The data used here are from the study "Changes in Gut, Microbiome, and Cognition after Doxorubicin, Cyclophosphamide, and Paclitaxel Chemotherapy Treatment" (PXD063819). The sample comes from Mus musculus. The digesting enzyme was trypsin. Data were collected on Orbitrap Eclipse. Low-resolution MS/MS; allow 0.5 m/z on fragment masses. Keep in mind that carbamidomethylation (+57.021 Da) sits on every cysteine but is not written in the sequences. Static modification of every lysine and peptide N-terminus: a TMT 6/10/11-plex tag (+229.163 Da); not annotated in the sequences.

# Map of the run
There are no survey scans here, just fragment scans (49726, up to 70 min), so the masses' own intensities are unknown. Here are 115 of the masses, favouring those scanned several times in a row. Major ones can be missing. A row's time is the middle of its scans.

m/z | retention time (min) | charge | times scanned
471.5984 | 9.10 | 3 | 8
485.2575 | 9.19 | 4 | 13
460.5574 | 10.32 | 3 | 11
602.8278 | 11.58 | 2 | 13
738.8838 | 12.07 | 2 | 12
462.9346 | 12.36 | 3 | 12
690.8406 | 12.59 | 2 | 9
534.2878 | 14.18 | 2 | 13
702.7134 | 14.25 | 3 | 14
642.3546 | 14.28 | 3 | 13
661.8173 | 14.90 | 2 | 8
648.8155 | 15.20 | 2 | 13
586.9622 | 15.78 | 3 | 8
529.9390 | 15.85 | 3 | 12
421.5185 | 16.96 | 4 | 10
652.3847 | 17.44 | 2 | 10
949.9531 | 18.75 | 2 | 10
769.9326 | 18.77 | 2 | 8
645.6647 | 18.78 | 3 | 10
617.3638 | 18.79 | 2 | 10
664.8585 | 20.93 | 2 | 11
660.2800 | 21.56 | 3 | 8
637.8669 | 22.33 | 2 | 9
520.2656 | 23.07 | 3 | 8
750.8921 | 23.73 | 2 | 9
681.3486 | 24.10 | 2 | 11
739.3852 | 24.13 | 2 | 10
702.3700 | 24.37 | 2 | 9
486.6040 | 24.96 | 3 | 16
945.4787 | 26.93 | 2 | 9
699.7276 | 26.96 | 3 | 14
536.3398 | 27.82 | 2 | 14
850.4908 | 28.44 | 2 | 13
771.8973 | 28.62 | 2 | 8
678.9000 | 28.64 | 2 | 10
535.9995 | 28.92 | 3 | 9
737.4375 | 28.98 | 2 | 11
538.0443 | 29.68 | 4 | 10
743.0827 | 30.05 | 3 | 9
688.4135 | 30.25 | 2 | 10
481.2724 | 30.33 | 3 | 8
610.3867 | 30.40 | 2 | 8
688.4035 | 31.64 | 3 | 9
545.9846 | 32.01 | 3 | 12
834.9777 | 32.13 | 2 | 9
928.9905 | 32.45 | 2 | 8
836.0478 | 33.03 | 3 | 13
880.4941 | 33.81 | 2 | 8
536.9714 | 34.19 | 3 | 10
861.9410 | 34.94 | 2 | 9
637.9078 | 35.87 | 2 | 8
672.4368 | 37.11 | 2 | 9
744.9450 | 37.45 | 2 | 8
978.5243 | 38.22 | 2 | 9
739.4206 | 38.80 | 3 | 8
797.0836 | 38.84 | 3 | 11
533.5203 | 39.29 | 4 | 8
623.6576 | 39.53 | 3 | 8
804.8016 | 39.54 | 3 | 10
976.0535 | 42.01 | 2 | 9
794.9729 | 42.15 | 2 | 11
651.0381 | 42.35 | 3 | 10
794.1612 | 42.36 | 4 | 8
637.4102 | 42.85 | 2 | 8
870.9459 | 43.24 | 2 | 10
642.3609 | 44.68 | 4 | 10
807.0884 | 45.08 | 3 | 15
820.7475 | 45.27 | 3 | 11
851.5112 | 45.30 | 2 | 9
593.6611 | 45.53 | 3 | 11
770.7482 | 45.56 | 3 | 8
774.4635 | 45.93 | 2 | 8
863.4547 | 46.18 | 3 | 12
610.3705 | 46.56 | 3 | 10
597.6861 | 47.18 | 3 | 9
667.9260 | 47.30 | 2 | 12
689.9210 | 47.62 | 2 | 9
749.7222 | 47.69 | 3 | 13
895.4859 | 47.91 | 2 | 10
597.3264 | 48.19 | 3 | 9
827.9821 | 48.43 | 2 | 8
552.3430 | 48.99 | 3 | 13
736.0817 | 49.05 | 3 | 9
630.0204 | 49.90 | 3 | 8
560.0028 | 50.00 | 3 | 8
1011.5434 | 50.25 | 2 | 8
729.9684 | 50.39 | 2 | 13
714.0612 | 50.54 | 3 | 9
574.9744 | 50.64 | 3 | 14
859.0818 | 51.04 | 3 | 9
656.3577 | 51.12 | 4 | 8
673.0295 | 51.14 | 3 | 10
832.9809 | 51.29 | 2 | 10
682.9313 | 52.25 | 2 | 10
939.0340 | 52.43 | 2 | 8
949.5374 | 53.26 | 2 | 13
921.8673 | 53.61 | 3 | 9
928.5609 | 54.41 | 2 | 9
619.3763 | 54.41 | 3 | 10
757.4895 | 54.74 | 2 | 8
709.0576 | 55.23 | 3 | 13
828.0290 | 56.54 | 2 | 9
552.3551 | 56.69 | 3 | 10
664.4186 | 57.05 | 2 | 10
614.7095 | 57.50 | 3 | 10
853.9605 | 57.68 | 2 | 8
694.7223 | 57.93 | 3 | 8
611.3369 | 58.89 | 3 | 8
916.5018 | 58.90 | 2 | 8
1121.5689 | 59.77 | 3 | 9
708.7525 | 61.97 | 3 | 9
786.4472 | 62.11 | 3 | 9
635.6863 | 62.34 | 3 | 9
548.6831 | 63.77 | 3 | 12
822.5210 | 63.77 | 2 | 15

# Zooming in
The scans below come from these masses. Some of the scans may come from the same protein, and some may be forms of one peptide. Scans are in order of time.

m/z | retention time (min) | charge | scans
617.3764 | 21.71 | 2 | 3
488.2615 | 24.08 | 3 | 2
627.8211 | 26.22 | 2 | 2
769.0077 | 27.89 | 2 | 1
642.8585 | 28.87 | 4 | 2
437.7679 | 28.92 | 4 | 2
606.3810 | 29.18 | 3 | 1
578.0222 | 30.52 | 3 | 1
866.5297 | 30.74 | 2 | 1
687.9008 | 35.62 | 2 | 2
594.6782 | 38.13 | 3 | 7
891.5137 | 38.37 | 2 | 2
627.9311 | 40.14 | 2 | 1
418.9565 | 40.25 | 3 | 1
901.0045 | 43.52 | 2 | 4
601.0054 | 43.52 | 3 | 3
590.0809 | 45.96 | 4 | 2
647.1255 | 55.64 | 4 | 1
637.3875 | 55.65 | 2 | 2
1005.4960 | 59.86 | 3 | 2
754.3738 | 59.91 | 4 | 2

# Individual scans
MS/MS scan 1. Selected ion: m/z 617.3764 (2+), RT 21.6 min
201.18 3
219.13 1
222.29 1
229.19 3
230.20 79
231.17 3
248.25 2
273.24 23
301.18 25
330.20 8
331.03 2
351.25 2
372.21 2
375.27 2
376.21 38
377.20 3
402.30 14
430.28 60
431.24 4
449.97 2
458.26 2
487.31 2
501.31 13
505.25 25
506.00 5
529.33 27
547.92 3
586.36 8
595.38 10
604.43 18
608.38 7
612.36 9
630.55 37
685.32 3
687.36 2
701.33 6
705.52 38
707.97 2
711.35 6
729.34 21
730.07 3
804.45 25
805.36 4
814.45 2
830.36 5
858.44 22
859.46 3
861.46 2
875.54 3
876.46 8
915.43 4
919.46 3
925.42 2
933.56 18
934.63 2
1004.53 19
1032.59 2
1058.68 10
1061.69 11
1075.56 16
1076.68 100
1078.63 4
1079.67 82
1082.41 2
Annotated peaks:
376.21 → y1 +K
505.25 → y2 +E
604.43 → y3 +V
705.52 → y4 +T
875.54 → y6 +VA
458.26 → b2 +EV
529.33 → b3 +A
630.55 → b4 +T
729.34 → b5 +V
858.44 → b6 +E
487.31 → y2-H2O
586.36 → y3-H2O
612.36 → b4-H2O
711.35 → b5-H2O
430.28 → a2
501.31 → a3
701.33 → a5
608.38 → parent-H2O²⁺
377.20 → y1 M+1
859.46 → b6 M+1
What it could be: {"EVATVEK": "high", "EAVTVEK": "very low"}
These differ by one swap of neighbours.
From: ATP-binding cassette sub-family G member 8 (Abcg8, Q9DBM0)

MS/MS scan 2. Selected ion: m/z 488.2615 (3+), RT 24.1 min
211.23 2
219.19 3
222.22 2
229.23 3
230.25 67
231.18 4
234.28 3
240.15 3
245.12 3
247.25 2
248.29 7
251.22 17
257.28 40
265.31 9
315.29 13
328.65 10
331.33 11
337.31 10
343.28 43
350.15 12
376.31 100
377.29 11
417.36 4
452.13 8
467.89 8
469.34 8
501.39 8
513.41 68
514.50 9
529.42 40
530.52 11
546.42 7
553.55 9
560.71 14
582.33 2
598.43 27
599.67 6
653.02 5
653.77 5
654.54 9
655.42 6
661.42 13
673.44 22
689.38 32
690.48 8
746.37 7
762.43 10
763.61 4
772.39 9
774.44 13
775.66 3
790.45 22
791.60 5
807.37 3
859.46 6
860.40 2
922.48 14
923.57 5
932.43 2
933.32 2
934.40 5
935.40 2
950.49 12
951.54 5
Annotated peaks:
376.31 → y1 +K
513.41 → y2 +H
257.28 → y2²⁺
673.44 → y3 +C
337.31 → y3²⁺
774.44 → y4 +T
934.40 → y5 +C
467.89 → y5²⁺
560.71 → y6²⁺ +W
343.28 → b1 +L
529.42 → b2 +W
265.31 → b2²⁺
689.38 → b3 +C
790.45 → b4 +T
950.49 → b5 +C
772.39 → b4-H2O
315.29 → a1
501.39 → a2
661.42 → a3
377.29 → y1 M+1
514.50 → y2 M+1
530.52 → b2 M+1
690.48 → b3 M+1
791.60 → b4 M+1
935.40 → y5 M+1
951.54 → b5 M+1
What it could be: {"LWCTCHK": "very high"}
From: 1,5-anhydro-D-fructose reductase (Akr1e2, Q9DCT1)

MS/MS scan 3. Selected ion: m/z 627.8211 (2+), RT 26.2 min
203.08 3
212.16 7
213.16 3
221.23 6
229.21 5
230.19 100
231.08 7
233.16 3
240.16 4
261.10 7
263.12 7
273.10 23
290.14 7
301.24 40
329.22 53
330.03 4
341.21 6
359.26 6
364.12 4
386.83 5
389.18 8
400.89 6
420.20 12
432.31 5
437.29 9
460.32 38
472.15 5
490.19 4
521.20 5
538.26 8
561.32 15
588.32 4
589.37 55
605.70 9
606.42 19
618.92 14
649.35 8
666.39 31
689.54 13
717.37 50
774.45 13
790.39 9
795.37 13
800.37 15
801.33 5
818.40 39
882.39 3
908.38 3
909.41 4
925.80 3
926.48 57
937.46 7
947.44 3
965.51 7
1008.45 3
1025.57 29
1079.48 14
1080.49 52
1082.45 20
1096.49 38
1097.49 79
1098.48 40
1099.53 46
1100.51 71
Annotated peaks:
290.14 → y2 +DR
437.29 → y3 +F
538.26 → y4 +T
666.39 → y5 +Q
795.37 → y6 +E
926.48 → y7 +M
329.22 → b1 +V
460.32 → b2 +M
589.37 → b3 +E
717.37 → b4 +Q
818.40 → b5 +T
965.51 → b6 +F
1080.49 → b7 +D
273.10 → y2-NH3
420.20 → y3-NH3
521.20 → y4-NH3
649.35 → y5-NH3
908.38 → y7-H2O
909.41 → y7-NH3
800.37 → b5-H2O
947.44 → b6-H2O
301.24 → a1
432.31 → a2
561.32 → a3
790.39 → a5
937.46 → a6
618.92 → parent-H2O²⁺
What it could be: {"VMEQTFDR": "very high"}
From: Arginase-2, mitochondrial (Arg2, O08691)

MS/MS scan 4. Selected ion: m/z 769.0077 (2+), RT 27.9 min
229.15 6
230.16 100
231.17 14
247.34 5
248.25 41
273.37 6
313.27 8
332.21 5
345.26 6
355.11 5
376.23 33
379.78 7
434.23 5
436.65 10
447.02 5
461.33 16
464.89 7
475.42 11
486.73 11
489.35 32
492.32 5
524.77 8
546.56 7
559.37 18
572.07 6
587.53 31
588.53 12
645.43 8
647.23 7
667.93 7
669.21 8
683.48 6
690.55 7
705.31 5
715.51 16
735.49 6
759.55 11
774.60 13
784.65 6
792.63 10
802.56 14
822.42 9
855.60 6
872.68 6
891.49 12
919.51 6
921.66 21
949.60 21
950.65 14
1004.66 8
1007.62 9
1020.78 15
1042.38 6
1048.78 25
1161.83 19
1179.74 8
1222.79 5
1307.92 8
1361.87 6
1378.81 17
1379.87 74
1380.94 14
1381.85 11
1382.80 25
Annotated peaks:
376.23 → y1 +K
489.35 → y2 +L
735.49 → y4 +FV
950.65 → y6 +QS
587.53 → b1 +K
715.51 → b2 +Q
802.56 → b3 +S
949.60 → b4 +F
475.42 → b4²⁺
1048.78 → b5 +V
1161.83 → b6 +L
784.65 → b3-H2O
559.37 → a1
774.60 → a3
921.66 → a4
What it could be: {"KQSFVLK": "very high"}
From: Rho GDP-dissociation inhibitor 1 (Arhgdia, Q99PT1)

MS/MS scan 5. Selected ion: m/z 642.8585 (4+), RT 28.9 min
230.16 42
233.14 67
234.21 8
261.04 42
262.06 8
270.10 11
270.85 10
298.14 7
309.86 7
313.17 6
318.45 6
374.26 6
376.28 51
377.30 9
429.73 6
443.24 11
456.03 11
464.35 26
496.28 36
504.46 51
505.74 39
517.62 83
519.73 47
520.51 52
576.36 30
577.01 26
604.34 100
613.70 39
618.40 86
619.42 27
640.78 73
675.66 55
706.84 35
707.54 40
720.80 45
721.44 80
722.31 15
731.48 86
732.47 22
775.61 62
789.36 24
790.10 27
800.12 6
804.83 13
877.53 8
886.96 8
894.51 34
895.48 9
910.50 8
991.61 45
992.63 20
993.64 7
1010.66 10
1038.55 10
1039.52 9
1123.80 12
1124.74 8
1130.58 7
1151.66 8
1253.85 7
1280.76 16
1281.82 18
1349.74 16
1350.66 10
Annotated peaks:
376.28 → y1 +K
504.46 → y2 +Q
618.40 → y3 +N
309.86 → y3²⁺
731.48 → y4 +L
894.51 → y5 +Y
991.61 → y6 +P
496.28 → y6²⁺
886.96 → y12²⁺
456.03 → b6²⁺
1038.55 → b7 +Q
519.73 → b7²⁺
1151.66 → b8 +I
576.36 → b8²⁺
1280.76 → b9 +E
640.78 → b9²⁺
720.80 → b10²⁺ +C
789.36 → b11²⁺ +H
613.70 → b13³⁺ +PY
877.53 → y5-NH3
1010.66 → a7
910.50 → b6 or b13-H2O²⁺
377.30 → y1 M+1
619.42 → y3 M+1
732.47 → y4 M+1
895.48 → y5 M+1
992.63 → y6 M+1
What it could be: {"VRPITNQIECHPYLNQK": "very high"}
From: 1,5-anhydro-D-fructose reductase (Akr1e2, Q9DCT1)

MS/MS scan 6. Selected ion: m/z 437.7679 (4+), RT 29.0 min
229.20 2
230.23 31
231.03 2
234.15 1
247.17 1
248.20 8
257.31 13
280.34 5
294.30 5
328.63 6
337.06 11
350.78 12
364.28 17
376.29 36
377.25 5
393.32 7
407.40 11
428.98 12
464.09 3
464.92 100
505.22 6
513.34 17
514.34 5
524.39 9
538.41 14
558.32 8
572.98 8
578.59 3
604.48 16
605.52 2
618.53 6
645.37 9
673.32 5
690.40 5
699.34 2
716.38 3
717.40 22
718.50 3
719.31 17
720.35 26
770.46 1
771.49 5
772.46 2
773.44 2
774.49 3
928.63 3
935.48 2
Annotated peaks:
376.29 → y1 +K
513.34 → y2 +H
257.31 → y2²⁺
673.32 → y3 +C
337.06 → y3²⁺
935.48 → y5 +DF
294.30 → b1²⁺ +K
350.78 → b2²⁺ +L
407.40 → b3²⁺ +I
928.63 → b4 +D
464.92 → b4²⁺
538.41 → b5²⁺ +F
618.53 → b6²⁺ +C
377.25 → y1 M+1
514.34 → y2 M+1
What it could be: {"KLIDFCHK": "very high"}
From: 1,5-anhydro-D-fructose reductase (Akr1e2, Q9DCT1)

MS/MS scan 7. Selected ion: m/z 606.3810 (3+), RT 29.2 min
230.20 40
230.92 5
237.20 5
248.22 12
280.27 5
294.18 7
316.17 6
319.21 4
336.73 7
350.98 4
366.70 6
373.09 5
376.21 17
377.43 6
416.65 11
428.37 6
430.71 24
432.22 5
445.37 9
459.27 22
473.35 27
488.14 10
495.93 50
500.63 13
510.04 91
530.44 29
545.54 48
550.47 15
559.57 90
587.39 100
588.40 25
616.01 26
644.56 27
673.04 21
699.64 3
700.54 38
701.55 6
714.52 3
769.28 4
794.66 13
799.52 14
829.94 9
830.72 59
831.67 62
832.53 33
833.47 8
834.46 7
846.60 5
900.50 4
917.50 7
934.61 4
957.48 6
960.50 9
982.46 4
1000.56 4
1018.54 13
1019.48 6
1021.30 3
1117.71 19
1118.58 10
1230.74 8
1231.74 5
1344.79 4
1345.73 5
Annotated peaks:
376.21 → y1 +K
473.35 → y2 +P
237.20 → y2²⁺
530.44 → y3 +G
587.39 → y4 +G
799.52 → y6 +VL
957.48 → y8 +GT
430.71 → b3²⁺ +KLC
917.50 → b4 +G
459.27 → b4²⁺
1018.54 → b5 +T
510.04 → b5²⁺
644.56 → b8²⁺ +VLG
1344.79 → b9 +G
673.04 → b9²⁺
1000.56 → b5-H2O
550.47 → b6-H2O²⁺ or y9-H2O²⁺
559.57 → y9²⁺ or b6²⁺
616.01 → y10²⁺ or b7²⁺
700.54 → b2 or y5
1117.71 → b6 or y9
588.40 → y4 M+1
1019.48 → b5 M+1
What it could be: {"KLCGTVLGGPK": "very high"}
From: Cathepsin B (Ctsb, P10605)

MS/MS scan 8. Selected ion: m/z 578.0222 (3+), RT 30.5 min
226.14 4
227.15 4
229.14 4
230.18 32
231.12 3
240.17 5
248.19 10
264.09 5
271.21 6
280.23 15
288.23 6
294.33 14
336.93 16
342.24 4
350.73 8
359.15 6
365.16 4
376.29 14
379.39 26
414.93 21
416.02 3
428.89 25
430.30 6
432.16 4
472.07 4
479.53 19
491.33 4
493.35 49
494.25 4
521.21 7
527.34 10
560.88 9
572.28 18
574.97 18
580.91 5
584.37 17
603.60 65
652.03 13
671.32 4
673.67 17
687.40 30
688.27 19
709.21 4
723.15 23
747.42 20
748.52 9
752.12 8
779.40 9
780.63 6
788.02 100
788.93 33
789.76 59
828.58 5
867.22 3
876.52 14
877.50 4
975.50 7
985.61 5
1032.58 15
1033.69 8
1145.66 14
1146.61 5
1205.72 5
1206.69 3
Annotated peaks:
288.23 → y2 +IR
359.15 → y3 +A
430.30 → y4 +A
527.34 → y5 +P
584.37 → y6 +G
747.42 → y7 +Y
876.52 → y8 +E
975.50 → y9 +V
1032.58 → y10 +G
1145.66 → y11 +L
294.33 → b1²⁺ +K
350.73 → b2²⁺ +L
379.39 → b3²⁺ +G
428.89 → b4²⁺ +V
985.61 → b5 +E
493.35 → b5²⁺
574.97 → b6²⁺ +Y
1205.72 → b7 +G
603.60 → b7²⁺
652.03 → b8²⁺ +P
687.40 → b9²⁺ +A
723.15 → b10²⁺ +A
779.40 → b11²⁺ +I
271.21 → y2-NH3
342.24 → y3-NH3
479.53 → y9-H2O²⁺
572.28 → parent-H2O³⁺
748.52 → y7 M+1
877.50 → y8 M+1
1033.69 → y10 M+1
1146.61 → y11 M+1
1206.69 → b7 M+1
What it could be: {"KLGVEYGPAAIR": "very high"}
From: Arginase-2, mitochondrial (Arg2, O08691)

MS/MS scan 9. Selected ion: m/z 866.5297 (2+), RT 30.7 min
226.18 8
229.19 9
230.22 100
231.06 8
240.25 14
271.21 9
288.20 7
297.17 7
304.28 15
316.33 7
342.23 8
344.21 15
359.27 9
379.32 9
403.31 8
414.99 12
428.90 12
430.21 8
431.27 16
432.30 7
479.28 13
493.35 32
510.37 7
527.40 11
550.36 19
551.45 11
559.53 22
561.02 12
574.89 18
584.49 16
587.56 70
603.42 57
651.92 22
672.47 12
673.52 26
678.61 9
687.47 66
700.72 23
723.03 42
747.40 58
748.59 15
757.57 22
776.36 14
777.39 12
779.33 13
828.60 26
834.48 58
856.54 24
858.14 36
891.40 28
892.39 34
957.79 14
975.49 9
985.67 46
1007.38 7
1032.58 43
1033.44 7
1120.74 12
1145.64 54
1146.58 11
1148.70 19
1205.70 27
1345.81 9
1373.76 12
The same neutral mass as scan 8, in a different charge state and at about the same time. Recurring here: that scan's y3, y4, y5, y6, y7, y9, y10 and y11.
Annotated peaks:
288.20 → y2 +IR
359.27 → y3 +A
430.21 → y4 +A
527.40 → y5 +P
584.49 → y6 +G
747.40 → y7 +Y
975.49 → y9 +VE
1032.58 → y10 +G
1145.64 → y11 +L
587.56 → b1 +K
757.57 → b3 +LG
856.54 → b4 +V
985.67 → b5 +E
1148.70 → b6 +Y
574.89 → b6²⁺
1205.70 → b7 +G
603.42 → b7²⁺
651.92 → b8²⁺ +P
1373.76 → b9 +A
687.47 → b9²⁺
723.03 → b10²⁺ +A
271.21 → y2-NH3
342.23 → y3-NH3
510.37 → y5-NH3
559.53 → a1
672.47 → a2
828.60 → a4
1120.74 → a6
1345.81 → a9
748.59 → y7 M+1
1033.44 → y10 M+1
1146.58 → y11 M+1
What it could be: {"KLGVEYGPAAIR": "very high"}
From: Arginase-2, mitochondrial (Arg2, O08691)

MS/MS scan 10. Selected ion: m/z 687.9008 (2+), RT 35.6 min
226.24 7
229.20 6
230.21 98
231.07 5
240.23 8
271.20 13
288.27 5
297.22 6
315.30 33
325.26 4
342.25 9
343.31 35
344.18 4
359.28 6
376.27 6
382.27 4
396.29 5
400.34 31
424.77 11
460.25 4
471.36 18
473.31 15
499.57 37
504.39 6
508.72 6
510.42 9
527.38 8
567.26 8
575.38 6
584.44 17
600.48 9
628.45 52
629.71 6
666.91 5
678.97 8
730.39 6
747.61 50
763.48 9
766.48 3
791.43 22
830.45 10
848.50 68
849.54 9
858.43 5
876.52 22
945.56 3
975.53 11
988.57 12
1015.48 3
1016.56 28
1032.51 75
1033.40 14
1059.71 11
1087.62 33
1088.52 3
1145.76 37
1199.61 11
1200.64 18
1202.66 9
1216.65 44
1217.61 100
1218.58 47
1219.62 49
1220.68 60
Against scan 8, this peptide measures about 357.26 Da lighter. Recurring here: scan 8's y2, y3, y5, y6, y7, y8, y9 and y10. Moved by the same mass: that scan's b5 to 628.45 (b4 here), b7 to 848.50 (b6 here).
Annotated peaks:
288.27 → y2 +IR
359.28 → y3 +A
527.38 → y5 +PA
584.44 → y6 +G
747.61 → y7 +Y
876.52 → y8 +E
975.53 → y9 +V
1032.51 → y10 +G
343.31 → b1 +L
400.34 → b2 +G
499.57 → b3 +V
628.45 → b4 +E
791.43 → b5 +Y
848.50 → b6 +G
945.56 → b7 +P
1016.56 → b8 +A
1087.62 → b9 +A
1200.64 → b10 +I
271.20 → y2-NH3
342.25 → y3-NH3
510.42 → y5-NH3
730.39 → y7-NH3
858.43 → y8-H2O
1015.48 → y10-NH3
382.27 → b2-H2O
830.45 → b6-H2O
315.30 → a1
471.36 → a3
600.48 → a4
763.48 → a5
988.57 → a8
678.97 → parent-H2O²⁺
849.54 → b6 M+1
1033.40 → y10 M+1
1088.52 → b9 M+1
What it could be: {"LGVEYGPAAIR": "very high"}
From: Arginase-2, mitochondrial (Arg2, O08691)

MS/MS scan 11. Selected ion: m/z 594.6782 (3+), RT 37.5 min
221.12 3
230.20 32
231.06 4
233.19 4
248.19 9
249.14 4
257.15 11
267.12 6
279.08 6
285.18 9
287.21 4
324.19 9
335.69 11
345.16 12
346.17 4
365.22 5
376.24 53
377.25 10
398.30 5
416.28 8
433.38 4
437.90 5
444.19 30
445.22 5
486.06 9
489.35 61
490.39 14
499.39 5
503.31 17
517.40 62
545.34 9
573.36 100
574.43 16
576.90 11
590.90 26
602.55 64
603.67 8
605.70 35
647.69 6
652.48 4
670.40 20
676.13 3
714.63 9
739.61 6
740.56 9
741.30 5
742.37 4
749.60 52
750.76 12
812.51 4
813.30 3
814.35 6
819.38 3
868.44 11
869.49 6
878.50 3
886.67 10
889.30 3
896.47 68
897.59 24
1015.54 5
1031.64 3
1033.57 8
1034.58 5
Annotated peaks:
376.24 → y1 +K
489.35 → y2 +L
602.55 → y3 +I
749.60 → y4 +F
886.67 → y5 +H
605.70 → y8²⁺ +PPE
345.16 → b1 +D
573.36 → b3 +VE
670.40 → b4 +P
335.69 → b4²⁺
896.47 → b6 +PE
1033.57 → b7 +H
517.40 → b7²⁺
590.90 → b8²⁺ +F
652.48 → b4-H2O
878.50 → b6-H2O
416.28 → a2
545.34 → a3
444.19 → b2 or y5²⁺
377.25 → y1 M+1
490.39 → y2 M+1
574.43 → b3 M+1
603.67 → y3 M+1
750.76 → y4 M+1
897.59 → b6 M+1
1034.58 → b7 M+1
What it could be: {"DVEPPEHFILK": "very high"}
From: Arginase-2, mitochondrial (Arg2, O08691)

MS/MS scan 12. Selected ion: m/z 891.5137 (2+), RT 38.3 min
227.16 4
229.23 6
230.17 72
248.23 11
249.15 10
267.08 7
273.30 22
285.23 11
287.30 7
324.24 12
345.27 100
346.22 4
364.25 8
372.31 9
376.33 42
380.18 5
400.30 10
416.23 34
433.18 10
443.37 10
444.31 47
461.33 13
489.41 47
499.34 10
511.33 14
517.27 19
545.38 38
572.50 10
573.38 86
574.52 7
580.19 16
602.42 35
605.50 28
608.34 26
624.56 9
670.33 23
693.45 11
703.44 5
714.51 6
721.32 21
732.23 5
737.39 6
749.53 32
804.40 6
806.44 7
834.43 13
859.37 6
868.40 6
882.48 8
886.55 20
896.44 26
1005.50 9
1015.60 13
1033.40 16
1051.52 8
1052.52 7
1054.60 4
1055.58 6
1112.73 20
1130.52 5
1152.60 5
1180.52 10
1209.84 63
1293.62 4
The same neutral mass as scan 11, in a different charge state. Recurring here: that scan's b6, b7²⁺, y1, y2, y3, y4, y5 and y8²⁺.
Annotated peaks:
376.33 → y1 +K
489.41 → y2 +L
602.42 → y3 +I
749.53 → y4 +F
886.55 → y5 +H
1112.73 → y7 +PE
1209.84 → y8 +P
605.50 → y8²⁺
345.27 → b1 +D
444.31 → b2 +V
573.38 → b3 +E
670.33 → b4 +P
896.44 → b6 +PE
517.27 → b7²⁺ +H
1180.52 → b8 +F
1293.62 → b9 +I
499.34 → y6-H2O²⁺
416.23 → a2
545.38 → a3
1152.60 → a8
1015.60 → y6 or b7-H2O
882.48 → parent-H2O²⁺
574.52 → b3 M+1
What it could be: {"DVEPPEHFILK": "very high"}
From: Arginase-2, mitochondrial (Arg2, O08691)

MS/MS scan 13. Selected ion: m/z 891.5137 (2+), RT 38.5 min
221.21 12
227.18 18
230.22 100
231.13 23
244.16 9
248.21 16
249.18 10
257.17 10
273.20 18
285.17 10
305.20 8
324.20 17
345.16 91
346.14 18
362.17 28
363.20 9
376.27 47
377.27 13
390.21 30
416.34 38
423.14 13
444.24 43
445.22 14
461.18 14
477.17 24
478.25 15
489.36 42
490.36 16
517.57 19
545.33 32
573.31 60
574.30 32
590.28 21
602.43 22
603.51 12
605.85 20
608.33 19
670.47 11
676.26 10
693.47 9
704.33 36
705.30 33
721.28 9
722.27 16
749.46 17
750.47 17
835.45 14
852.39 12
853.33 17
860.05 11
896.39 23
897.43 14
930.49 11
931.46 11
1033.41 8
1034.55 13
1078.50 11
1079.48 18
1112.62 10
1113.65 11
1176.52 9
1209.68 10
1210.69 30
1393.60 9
Same precursor as scan 12 and at about the same time. Recurring here: that scan's b3, b6, y1, y2, y3, y4, y7 and y8.
Annotated peaks:
376.27 → y1 +K
489.36 → y2 +L
602.43 → y3 +I
749.46 → y4 +F
1112.62 → y7 +PEH
1209.68 → y8 +P
345.16 → b1 +D
444.24 → b2 +V
573.31 → b3 +E
896.39 → b6 +PPE
1033.41 → b7 +H
704.33 → b10²⁺ +FIL
416.34 → a2
545.33 → a3
377.27 → y1 M+1
445.22 → b2 M+1
490.36 → y2 M+1
897.43 → b6 M+1
What it could be: {"DVEPPEHFILK": "very high"}
From: Arginase-2, mitochondrial (Arg2, O08691)

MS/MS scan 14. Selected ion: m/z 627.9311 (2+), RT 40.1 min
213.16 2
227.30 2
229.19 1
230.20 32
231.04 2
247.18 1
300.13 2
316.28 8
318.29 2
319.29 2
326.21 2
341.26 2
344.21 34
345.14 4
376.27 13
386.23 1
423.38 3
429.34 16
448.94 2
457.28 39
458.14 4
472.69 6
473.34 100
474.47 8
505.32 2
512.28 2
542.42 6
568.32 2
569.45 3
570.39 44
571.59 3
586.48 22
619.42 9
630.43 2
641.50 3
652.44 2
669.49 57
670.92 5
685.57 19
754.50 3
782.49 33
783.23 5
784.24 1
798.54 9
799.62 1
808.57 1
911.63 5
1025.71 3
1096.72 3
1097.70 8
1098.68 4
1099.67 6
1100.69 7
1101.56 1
Annotated peaks:
376.27 → y1 +K
473.34 → y2 +P
586.48 → y3 +I
685.57 → y4 +V
798.54 → y5 +I
911.63 → y6 +L
344.21 → b1 +N
457.28 → b2 +L
570.39 → b3 +I
669.49 → b4 +V
782.49 → b5 +I
568.32 → y3-H2O
569.45 → y3-NH3
652.44 → b4-NH3
316.28 → a1
429.34 → a2
542.42 → a3
641.50 → a4
754.50 → a5
458.14 → b2 M+1
474.47 → y2 M+1
799.62 → y5 M+1
What it could be: {"NLIVIPK": "very high"}
From: 1,5-anhydro-D-fructose reductase (Akr1e2, Q9DCT1)

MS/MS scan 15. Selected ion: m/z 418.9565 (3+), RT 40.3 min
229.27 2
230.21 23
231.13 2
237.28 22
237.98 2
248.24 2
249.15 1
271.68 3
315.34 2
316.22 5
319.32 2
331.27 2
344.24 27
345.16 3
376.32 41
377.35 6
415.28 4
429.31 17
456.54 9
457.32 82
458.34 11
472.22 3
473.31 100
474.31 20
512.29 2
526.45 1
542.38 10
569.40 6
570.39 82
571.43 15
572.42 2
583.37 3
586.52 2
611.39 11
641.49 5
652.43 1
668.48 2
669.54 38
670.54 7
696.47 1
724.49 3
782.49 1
The same neutral mass as scan 14, in a different charge state and at about the same time. The peaks in common include scan 14's b1, b2, b3, b4, b5, y1, y2 and y3.
Annotated peaks:
376.32 → y1 +K
473.31 → y2 +P
237.28 → y2²⁺
586.52 → y3 +I
456.54 → y6²⁺ +LIV
344.24 → b1 +N
457.32 → b2 +L
570.39 → b3 +I
669.54 → b4 +V
782.49 → b5 +I
569.40 → y3-NH3
668.48 → y4-NH3
316.22 → a1
429.31 → a2
542.38 → a3
377.35 → y1 M+1
458.34 → b2 M+1
474.31 → y2 M+1
571.43 → b3 M+1
670.54 → b4 M+1
What it could be: {"NLIVIPK": "very high"}
From: 1,5-anhydro-D-fructose reductase (Akr1e2, Q9DCT1)

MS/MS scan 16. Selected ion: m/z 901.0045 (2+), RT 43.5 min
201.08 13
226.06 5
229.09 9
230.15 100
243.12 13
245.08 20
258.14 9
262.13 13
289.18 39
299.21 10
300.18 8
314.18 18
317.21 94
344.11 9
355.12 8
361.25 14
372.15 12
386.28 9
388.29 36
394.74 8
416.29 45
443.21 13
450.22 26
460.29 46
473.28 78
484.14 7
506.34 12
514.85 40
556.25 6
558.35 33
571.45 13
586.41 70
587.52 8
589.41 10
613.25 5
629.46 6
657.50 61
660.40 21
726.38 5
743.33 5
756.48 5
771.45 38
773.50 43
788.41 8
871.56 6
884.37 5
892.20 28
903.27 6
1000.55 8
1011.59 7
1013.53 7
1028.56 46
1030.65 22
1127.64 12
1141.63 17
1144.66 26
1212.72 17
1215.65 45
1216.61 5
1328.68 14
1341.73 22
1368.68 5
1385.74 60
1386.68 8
Annotated peaks:
262.13 → y2 +SR
361.25 → y3 +V
460.29 → y4 +V
589.41 → y5 +E
660.40 → y6 +A
773.50 → y7 +L
1030.65 → y9 +QE
1144.66 → y10 +N
1215.65 → y11 +A
1328.68 → y12 +L
1385.74 → y13 +G
317.21 → b1 +S
416.29 → b2 +V
473.28 → b3 +G
586.41 → b4 +L
657.50 → b5 +A
771.45 → b6 +N
1028.56 → b8 +QE
1141.63 → b9 +L
1212.72 → b10 +A
1341.73 → b11 +E
245.08 → y2-NH3
756.48 → y7-NH3
884.37 → y8-H2O
1013.53 → y9-NH3
1127.64 → y10-NH3
1368.68 → y13-NH3
1011.59 → b8-NH3
289.18 → a1
388.29 → a2
558.35 → a4
629.46 → a5
871.56 → a7
1000.55 → a8
892.20 → parent-H2O²⁺
587.52 → b4 M+1
1216.61 → y11 M+1
1386.68 → y13 M+1
What it could be: {"SVGLANQELAEVVSR": "very high"}
From: Arginase-2, mitochondrial (Arg2, O08691)

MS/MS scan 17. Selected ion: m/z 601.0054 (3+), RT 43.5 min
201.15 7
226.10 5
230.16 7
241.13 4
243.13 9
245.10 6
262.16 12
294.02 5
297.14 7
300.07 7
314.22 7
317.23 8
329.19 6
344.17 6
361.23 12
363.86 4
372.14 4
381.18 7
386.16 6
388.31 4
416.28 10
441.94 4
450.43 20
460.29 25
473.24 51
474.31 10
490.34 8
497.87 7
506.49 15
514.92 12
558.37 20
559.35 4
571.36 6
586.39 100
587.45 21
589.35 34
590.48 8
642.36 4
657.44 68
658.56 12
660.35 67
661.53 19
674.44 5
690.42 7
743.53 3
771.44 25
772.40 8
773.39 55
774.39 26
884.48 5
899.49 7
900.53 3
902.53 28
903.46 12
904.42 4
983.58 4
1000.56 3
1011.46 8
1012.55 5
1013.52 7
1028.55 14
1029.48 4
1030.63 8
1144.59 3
The same neutral mass as scan 16, at another charge and at about the same time. The peaks in common include scan 16's y2, y3, y4, y5, y6, y7, y9 and y10.
Annotated peaks:
262.16 → y2 +SR
361.23 → y3 +V
460.29 → y4 +V
589.35 → y5 +E
660.35 → y6 +A
773.39 → y7 +L
902.53 → y8 +E
1030.63 → y9 +Q
1144.59 → y10 +N
317.23 → b1 +S
416.28 → b2 +V
473.24 → b3 +G
586.39 → b4 +L
657.44 → b5 +A
771.44 → b6 +N
899.49 → b7 +Q
450.43 → b7²⁺
1028.55 → b8 +E
514.92 → b8²⁺
245.10 → y2-NH3
344.17 → y3-NH3
642.36 → y6-H2O
884.48 → y8-H2O
1013.52 → y9-NH3
388.31 → a2
558.37 → a4
474.31 → b3 M+1
587.45 → b4 M+1
590.48 → y5 M+1
658.56 → b5 M+1
661.53 → y6 M+1
772.40 → b6 M+1
774.39 → y7 M+1
900.53 → b7 M+1
903.46 → y8 M+1
1029.48 → b8 M+1
What it could be: {"SVGLANQELAEVVSR": "very high"}
From: Arginase-2, mitochondrial (Arg2, O08691)

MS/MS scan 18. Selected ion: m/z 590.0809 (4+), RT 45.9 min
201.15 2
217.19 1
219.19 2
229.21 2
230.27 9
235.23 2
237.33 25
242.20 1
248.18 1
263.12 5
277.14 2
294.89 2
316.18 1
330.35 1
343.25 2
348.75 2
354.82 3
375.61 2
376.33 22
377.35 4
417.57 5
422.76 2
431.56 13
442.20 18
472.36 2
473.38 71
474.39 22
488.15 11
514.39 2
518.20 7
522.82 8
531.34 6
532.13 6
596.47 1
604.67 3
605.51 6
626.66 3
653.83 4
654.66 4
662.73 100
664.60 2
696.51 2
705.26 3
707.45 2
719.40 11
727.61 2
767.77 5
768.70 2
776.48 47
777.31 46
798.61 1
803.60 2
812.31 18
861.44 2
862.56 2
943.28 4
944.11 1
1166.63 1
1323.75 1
Annotated peaks:
376.33 → y1 +K
473.38 → y2 +P
237.33 → y2²⁺
514.39 → b2 +QR
861.44 → b5 +PIH
431.56 → b5²⁺
488.15 → b6²⁺ +L
531.34 → b7²⁺ +S
1323.75 → b9 +FD
662.73 → b9²⁺
442.20 → b9³⁺
719.40 → b10²⁺ +I
776.48 → b11²⁺ +D
812.31 → b12²⁺ +A
943.28 → b14²⁺ +FD
377.35 → y1 M+1
474.39 → y2 M+1
What it could be: {"QRPIHLSFDIDAFDPK": "very high"}
From: Arginase-2, mitochondrial (Arg2, O08691)

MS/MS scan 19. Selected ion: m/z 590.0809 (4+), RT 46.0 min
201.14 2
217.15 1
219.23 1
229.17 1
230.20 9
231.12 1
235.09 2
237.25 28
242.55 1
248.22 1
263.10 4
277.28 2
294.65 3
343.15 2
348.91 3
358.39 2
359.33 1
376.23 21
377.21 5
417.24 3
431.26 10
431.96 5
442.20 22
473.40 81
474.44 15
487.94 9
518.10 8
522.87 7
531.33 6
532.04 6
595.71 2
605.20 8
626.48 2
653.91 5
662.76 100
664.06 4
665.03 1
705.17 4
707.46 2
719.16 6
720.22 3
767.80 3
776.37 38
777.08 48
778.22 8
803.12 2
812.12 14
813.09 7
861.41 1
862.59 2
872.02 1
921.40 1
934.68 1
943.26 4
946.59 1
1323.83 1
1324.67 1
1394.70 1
Same precursor as scan 18 and at about the same time. The peaks in common include scan 18's b9³⁺, b10²⁺, b11²⁺, b12²⁺, b14²⁺, y1, y2 and y2²⁺.
Annotated peaks:
376.23 → y1 +K
473.40 → y2 +P
237.25 → y2²⁺
294.65 → y3²⁺ +D
431.26 → b5²⁺
487.94 → b6²⁺ +L
531.33 → b7²⁺ +S
605.20 → b8²⁺ +F
1323.83 → b9 +D
662.76 → b9²⁺
442.20 → b9³⁺
719.16 → b10²⁺ +I
776.37 → b11²⁺ +D
812.12 → b12²⁺ +A
943.26 → b14²⁺ +FD
518.10 → b11³⁺ or y7²⁺
377.21 → y1 M+1
474.44 → y2 M+1
What it could be: {"QRPIHLSFDIDAFDPK": "very high"}
From: Arginase-2, mitochondrial (Arg2, O08691)

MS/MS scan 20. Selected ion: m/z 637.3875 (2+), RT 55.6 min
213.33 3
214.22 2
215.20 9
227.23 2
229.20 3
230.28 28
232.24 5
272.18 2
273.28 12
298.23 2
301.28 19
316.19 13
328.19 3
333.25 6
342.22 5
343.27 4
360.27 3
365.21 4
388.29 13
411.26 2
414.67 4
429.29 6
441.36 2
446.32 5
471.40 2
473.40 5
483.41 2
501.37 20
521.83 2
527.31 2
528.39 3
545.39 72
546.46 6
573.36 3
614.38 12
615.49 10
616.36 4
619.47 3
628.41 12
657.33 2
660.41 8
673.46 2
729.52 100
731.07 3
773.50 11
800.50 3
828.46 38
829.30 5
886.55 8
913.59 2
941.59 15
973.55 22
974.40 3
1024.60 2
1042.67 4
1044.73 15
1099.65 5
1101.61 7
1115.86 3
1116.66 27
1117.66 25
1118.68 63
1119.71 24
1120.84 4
Annotated peaks:
232.24 → y2 +GR
333.25 → y3 +T
446.32 → y4 +I
545.39 → y5 +V
660.41 → y6 +D
773.50 → y7 +L
886.55 → y8 +L
973.55 → y9 +S
301.28 → b1 +A
388.29 → b2 +S
501.37 → b3 +L
614.38 → b4 +L
729.52 → b5 +D
828.46 → b6 +V
941.59 → b7 +I
1042.67 → b8 +T
1099.65 → b9 +G
215.20 → y2-NH3
316.19 → y3-NH3
429.29 → y4-NH3
528.39 → y5-NH3
483.41 → b3-H2O
1024.60 → b8-H2O
273.28 → a1
360.27 → a2
473.40 → a3
800.50 → a6
628.41 → parent-H2O²⁺
546.46 → y5 M+1
829.30 → b6 M+1
974.40 → y9 M+1
What it could be: {"ASLLDVITGR": "very high"}
From: ATP-binding cassette sub-family G member 8 (Abcg8, Q9DBM0)

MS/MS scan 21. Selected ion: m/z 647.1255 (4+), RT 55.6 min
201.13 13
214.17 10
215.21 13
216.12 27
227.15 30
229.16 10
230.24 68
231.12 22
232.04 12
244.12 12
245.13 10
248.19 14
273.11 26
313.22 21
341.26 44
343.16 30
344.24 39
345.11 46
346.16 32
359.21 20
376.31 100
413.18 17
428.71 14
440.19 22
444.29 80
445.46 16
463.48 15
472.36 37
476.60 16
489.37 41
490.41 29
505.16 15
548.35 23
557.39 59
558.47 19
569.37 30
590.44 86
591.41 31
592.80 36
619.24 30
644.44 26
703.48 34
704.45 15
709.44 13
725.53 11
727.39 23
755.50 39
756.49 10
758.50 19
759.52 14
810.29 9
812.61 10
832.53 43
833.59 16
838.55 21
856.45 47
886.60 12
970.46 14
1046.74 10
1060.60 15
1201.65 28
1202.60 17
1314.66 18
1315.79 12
Annotated peaks:
376.31 → y1 +K
489.37 → y2 +L
590.44 → y3 +T
703.48 → y4 +I
832.53 → y5 +E
444.29 → b2 +TI
557.39 → b3 +L
644.44 → b4 +S
758.50 → b5 +N
886.60 → b6 +Q
1201.65 → b9 +TVD
1314.66 → b10 +I
359.21 → y1-NH3
472.36 → y2-NH3
970.46 → b7-NH3
445.46 → b2 M+1
558.47 → b3 M+1
591.41 → y3 M+1
704.45 → y4 M+1
833.59 → y5 M+1
1202.60 → b9 M+1
1315.79 → b10 M+1
What it could be: {"TILSNQTVDIPENVEITLK": "very high"}
From: Large ribosomal subunit protein uL6 (Rpl9, P51410)

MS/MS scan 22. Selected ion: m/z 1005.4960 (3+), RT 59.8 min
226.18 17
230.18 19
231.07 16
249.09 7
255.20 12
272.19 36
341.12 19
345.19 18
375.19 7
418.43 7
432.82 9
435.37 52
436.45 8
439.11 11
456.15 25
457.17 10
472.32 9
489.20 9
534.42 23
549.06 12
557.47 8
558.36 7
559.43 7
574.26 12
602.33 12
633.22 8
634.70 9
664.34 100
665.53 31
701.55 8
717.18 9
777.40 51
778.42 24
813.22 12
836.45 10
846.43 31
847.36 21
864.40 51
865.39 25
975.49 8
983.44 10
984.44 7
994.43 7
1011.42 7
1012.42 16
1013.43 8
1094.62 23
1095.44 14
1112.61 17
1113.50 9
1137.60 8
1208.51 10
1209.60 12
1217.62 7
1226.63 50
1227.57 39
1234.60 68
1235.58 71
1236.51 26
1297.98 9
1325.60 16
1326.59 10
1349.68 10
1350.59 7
Annotated peaks:
272.19 → y2 +PR
435.37 → y3 +Y
534.42 → y4 +V
1137.60 → y9
1234.60 → y10 +P
1349.68 → y11 +D
345.19 → b1 +D
664.34 → b4 +FGD
777.40 → b5 +L
864.40 → b6 +S
432.82 → b6²⁺
1011.42 → b7 +F
1112.61 → b8 +T
1226.63 → b9 +N
1325.60 → b10 +V
255.20 → y2-NH3
1217.62 → y10-NH3
846.43 → b6-H2O
1094.62 → b8-H2O
1208.51 → b9-H2O
1209.60 → b9-NH3
836.45 → a6 or y14-H2O²⁺
436.45 → y3 M+1
665.53 → b4 M+1
778.42 → b5 M+1
847.36 → b6-H2O M+1
865.39 → b6 M+1
1095.44 → b8-H2O M+1
1113.50 → b8 M+1
1227.57 → b9 M+1
1326.59 → b10 M+1
1350.59 → y11 M+1
What it could be: {"DFGDLSFTNVPQDDPYNNLVVYPR": "very high"}
From: Arginase-2, mitochondrial (Arg2, O08691)

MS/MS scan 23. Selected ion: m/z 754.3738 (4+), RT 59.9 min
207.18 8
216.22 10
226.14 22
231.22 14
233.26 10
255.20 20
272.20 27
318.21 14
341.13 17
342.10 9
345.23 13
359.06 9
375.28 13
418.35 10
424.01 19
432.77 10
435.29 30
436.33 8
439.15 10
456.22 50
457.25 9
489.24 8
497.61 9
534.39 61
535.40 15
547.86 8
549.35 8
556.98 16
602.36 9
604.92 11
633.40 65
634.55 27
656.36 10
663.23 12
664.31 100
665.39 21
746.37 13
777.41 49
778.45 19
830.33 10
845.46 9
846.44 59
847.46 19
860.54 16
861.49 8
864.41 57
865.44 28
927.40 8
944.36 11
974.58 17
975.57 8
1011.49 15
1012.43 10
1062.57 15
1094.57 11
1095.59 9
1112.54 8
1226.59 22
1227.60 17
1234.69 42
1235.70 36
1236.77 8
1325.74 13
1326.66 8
The same neutral mass as scan 22, in a different charge state and at about the same time. Shared peaks include scan 22's b7, b8, b9, b10, y2, y3, y4 and y10.
Annotated peaks:
272.20 → y2 +PR
435.29 → y3 +Y
534.39 → y4 +V
633.40 → y5 +V
746.37 → y6 +L
860.54 → y7 +N
974.58 → y8 +N
1234.69 → y10 +PY
845.46 → y14²⁺
345.23 → b1 +D
549.35 → b3 +FG
664.31 → b4 +D
777.41 → b5 +L
864.41 → b6 +S
1011.49 → b7 +F
1112.54 → b8 +T
1226.59 → b9 +N
1325.74 → b10 +V
255.20 → y2-NH3
846.44 → b6-H2O
1094.57 → b8-H2O
436.33 → y3 M+1
535.40 → y4 M+1
634.55 → y5 M+1
665.39 → b4 M+1
778.45 → b5 M+1
847.46 → b6-H2O M+1
861.49 → y7 M+1
865.44 → b6 M+1
975.57 → y8 M+1
1012.43 → b7 M+1
1095.59 → b8-H2O M+1
1227.60 → b9 M+1
1235.70 → y10 M+1
1326.66 → b10 M+1
What it could be: {"DFGDLSFTNVPQDDPYNNLVVYPR": "very high"}
From: Arginase-2, mitochondrial (Arg2, O08691)

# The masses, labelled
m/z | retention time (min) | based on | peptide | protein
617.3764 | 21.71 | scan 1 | EVATVEK | Abcg8
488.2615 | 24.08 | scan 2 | LWCTCHK | Akr1e2
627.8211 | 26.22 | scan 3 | VMEQTFDR | Arg2
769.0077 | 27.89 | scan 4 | KQSFVLK | Arhgdia
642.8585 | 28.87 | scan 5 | VRPITNQIECHPYLNQK | Akr1e2
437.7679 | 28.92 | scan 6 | KLIDFCHK | Akr1e2
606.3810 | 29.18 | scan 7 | KLCGTVLGGPK | Ctsb
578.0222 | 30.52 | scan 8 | KLGVEYGPAAIR | Arg2
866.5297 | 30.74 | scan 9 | KLGVEYGPAAIR | Arg2
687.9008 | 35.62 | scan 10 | LGVEYGPAAIR | Arg2
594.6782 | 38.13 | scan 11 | DVEPPEHFILK | Arg2
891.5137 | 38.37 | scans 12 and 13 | DVEPPEHFILK | Arg2
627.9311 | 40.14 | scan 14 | NLIVIPK | Akr1e2
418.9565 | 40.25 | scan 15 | NLIVIPK | Akr1e2
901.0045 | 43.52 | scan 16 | SVGLANQELAEVVSR | Arg2
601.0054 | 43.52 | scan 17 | SVGLANQELAEVVSR | Arg2
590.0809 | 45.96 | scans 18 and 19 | QRPIHLSFDIDAFDPK | Arg2
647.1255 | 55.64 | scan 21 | TILSNQTVDIPENVEITLK | Rpl9
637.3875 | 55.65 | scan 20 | ASLLDVITGR | Abcg8
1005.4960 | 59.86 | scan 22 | DFGDLSFTNVPQDDPYNNLVVYPR | Arg2
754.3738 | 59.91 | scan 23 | DFGDLSFTNVPQDDPYNNLVVYPR | Arg2

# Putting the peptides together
- Scans 1 and 20: 2 peptides of ATP-binding cassette sub-family G member 8 (Abcg8, Q9DBM0). These scans cover residues 113-122 and 336-342 of its 673 residues.
- Scans 2, 5, 6, 14 and 15: 4 peptides of 1,5-anhydro-D-fructose reductase (Akr1e2, Q9DCT1). These scans cover residues 70-76, 169-193 and 242-248 of its 301 residues.
- Scans 3, 8, 9, 10, 11, 12, 13, 16, 17, 18, 19, 22 and 23: 7 peptides of Arginase-2, mitochondrial (Arg2, O08691). These scans cover residues 39-50, 67-105, 200-210, 230-237 and 243-258 of its 354 residues.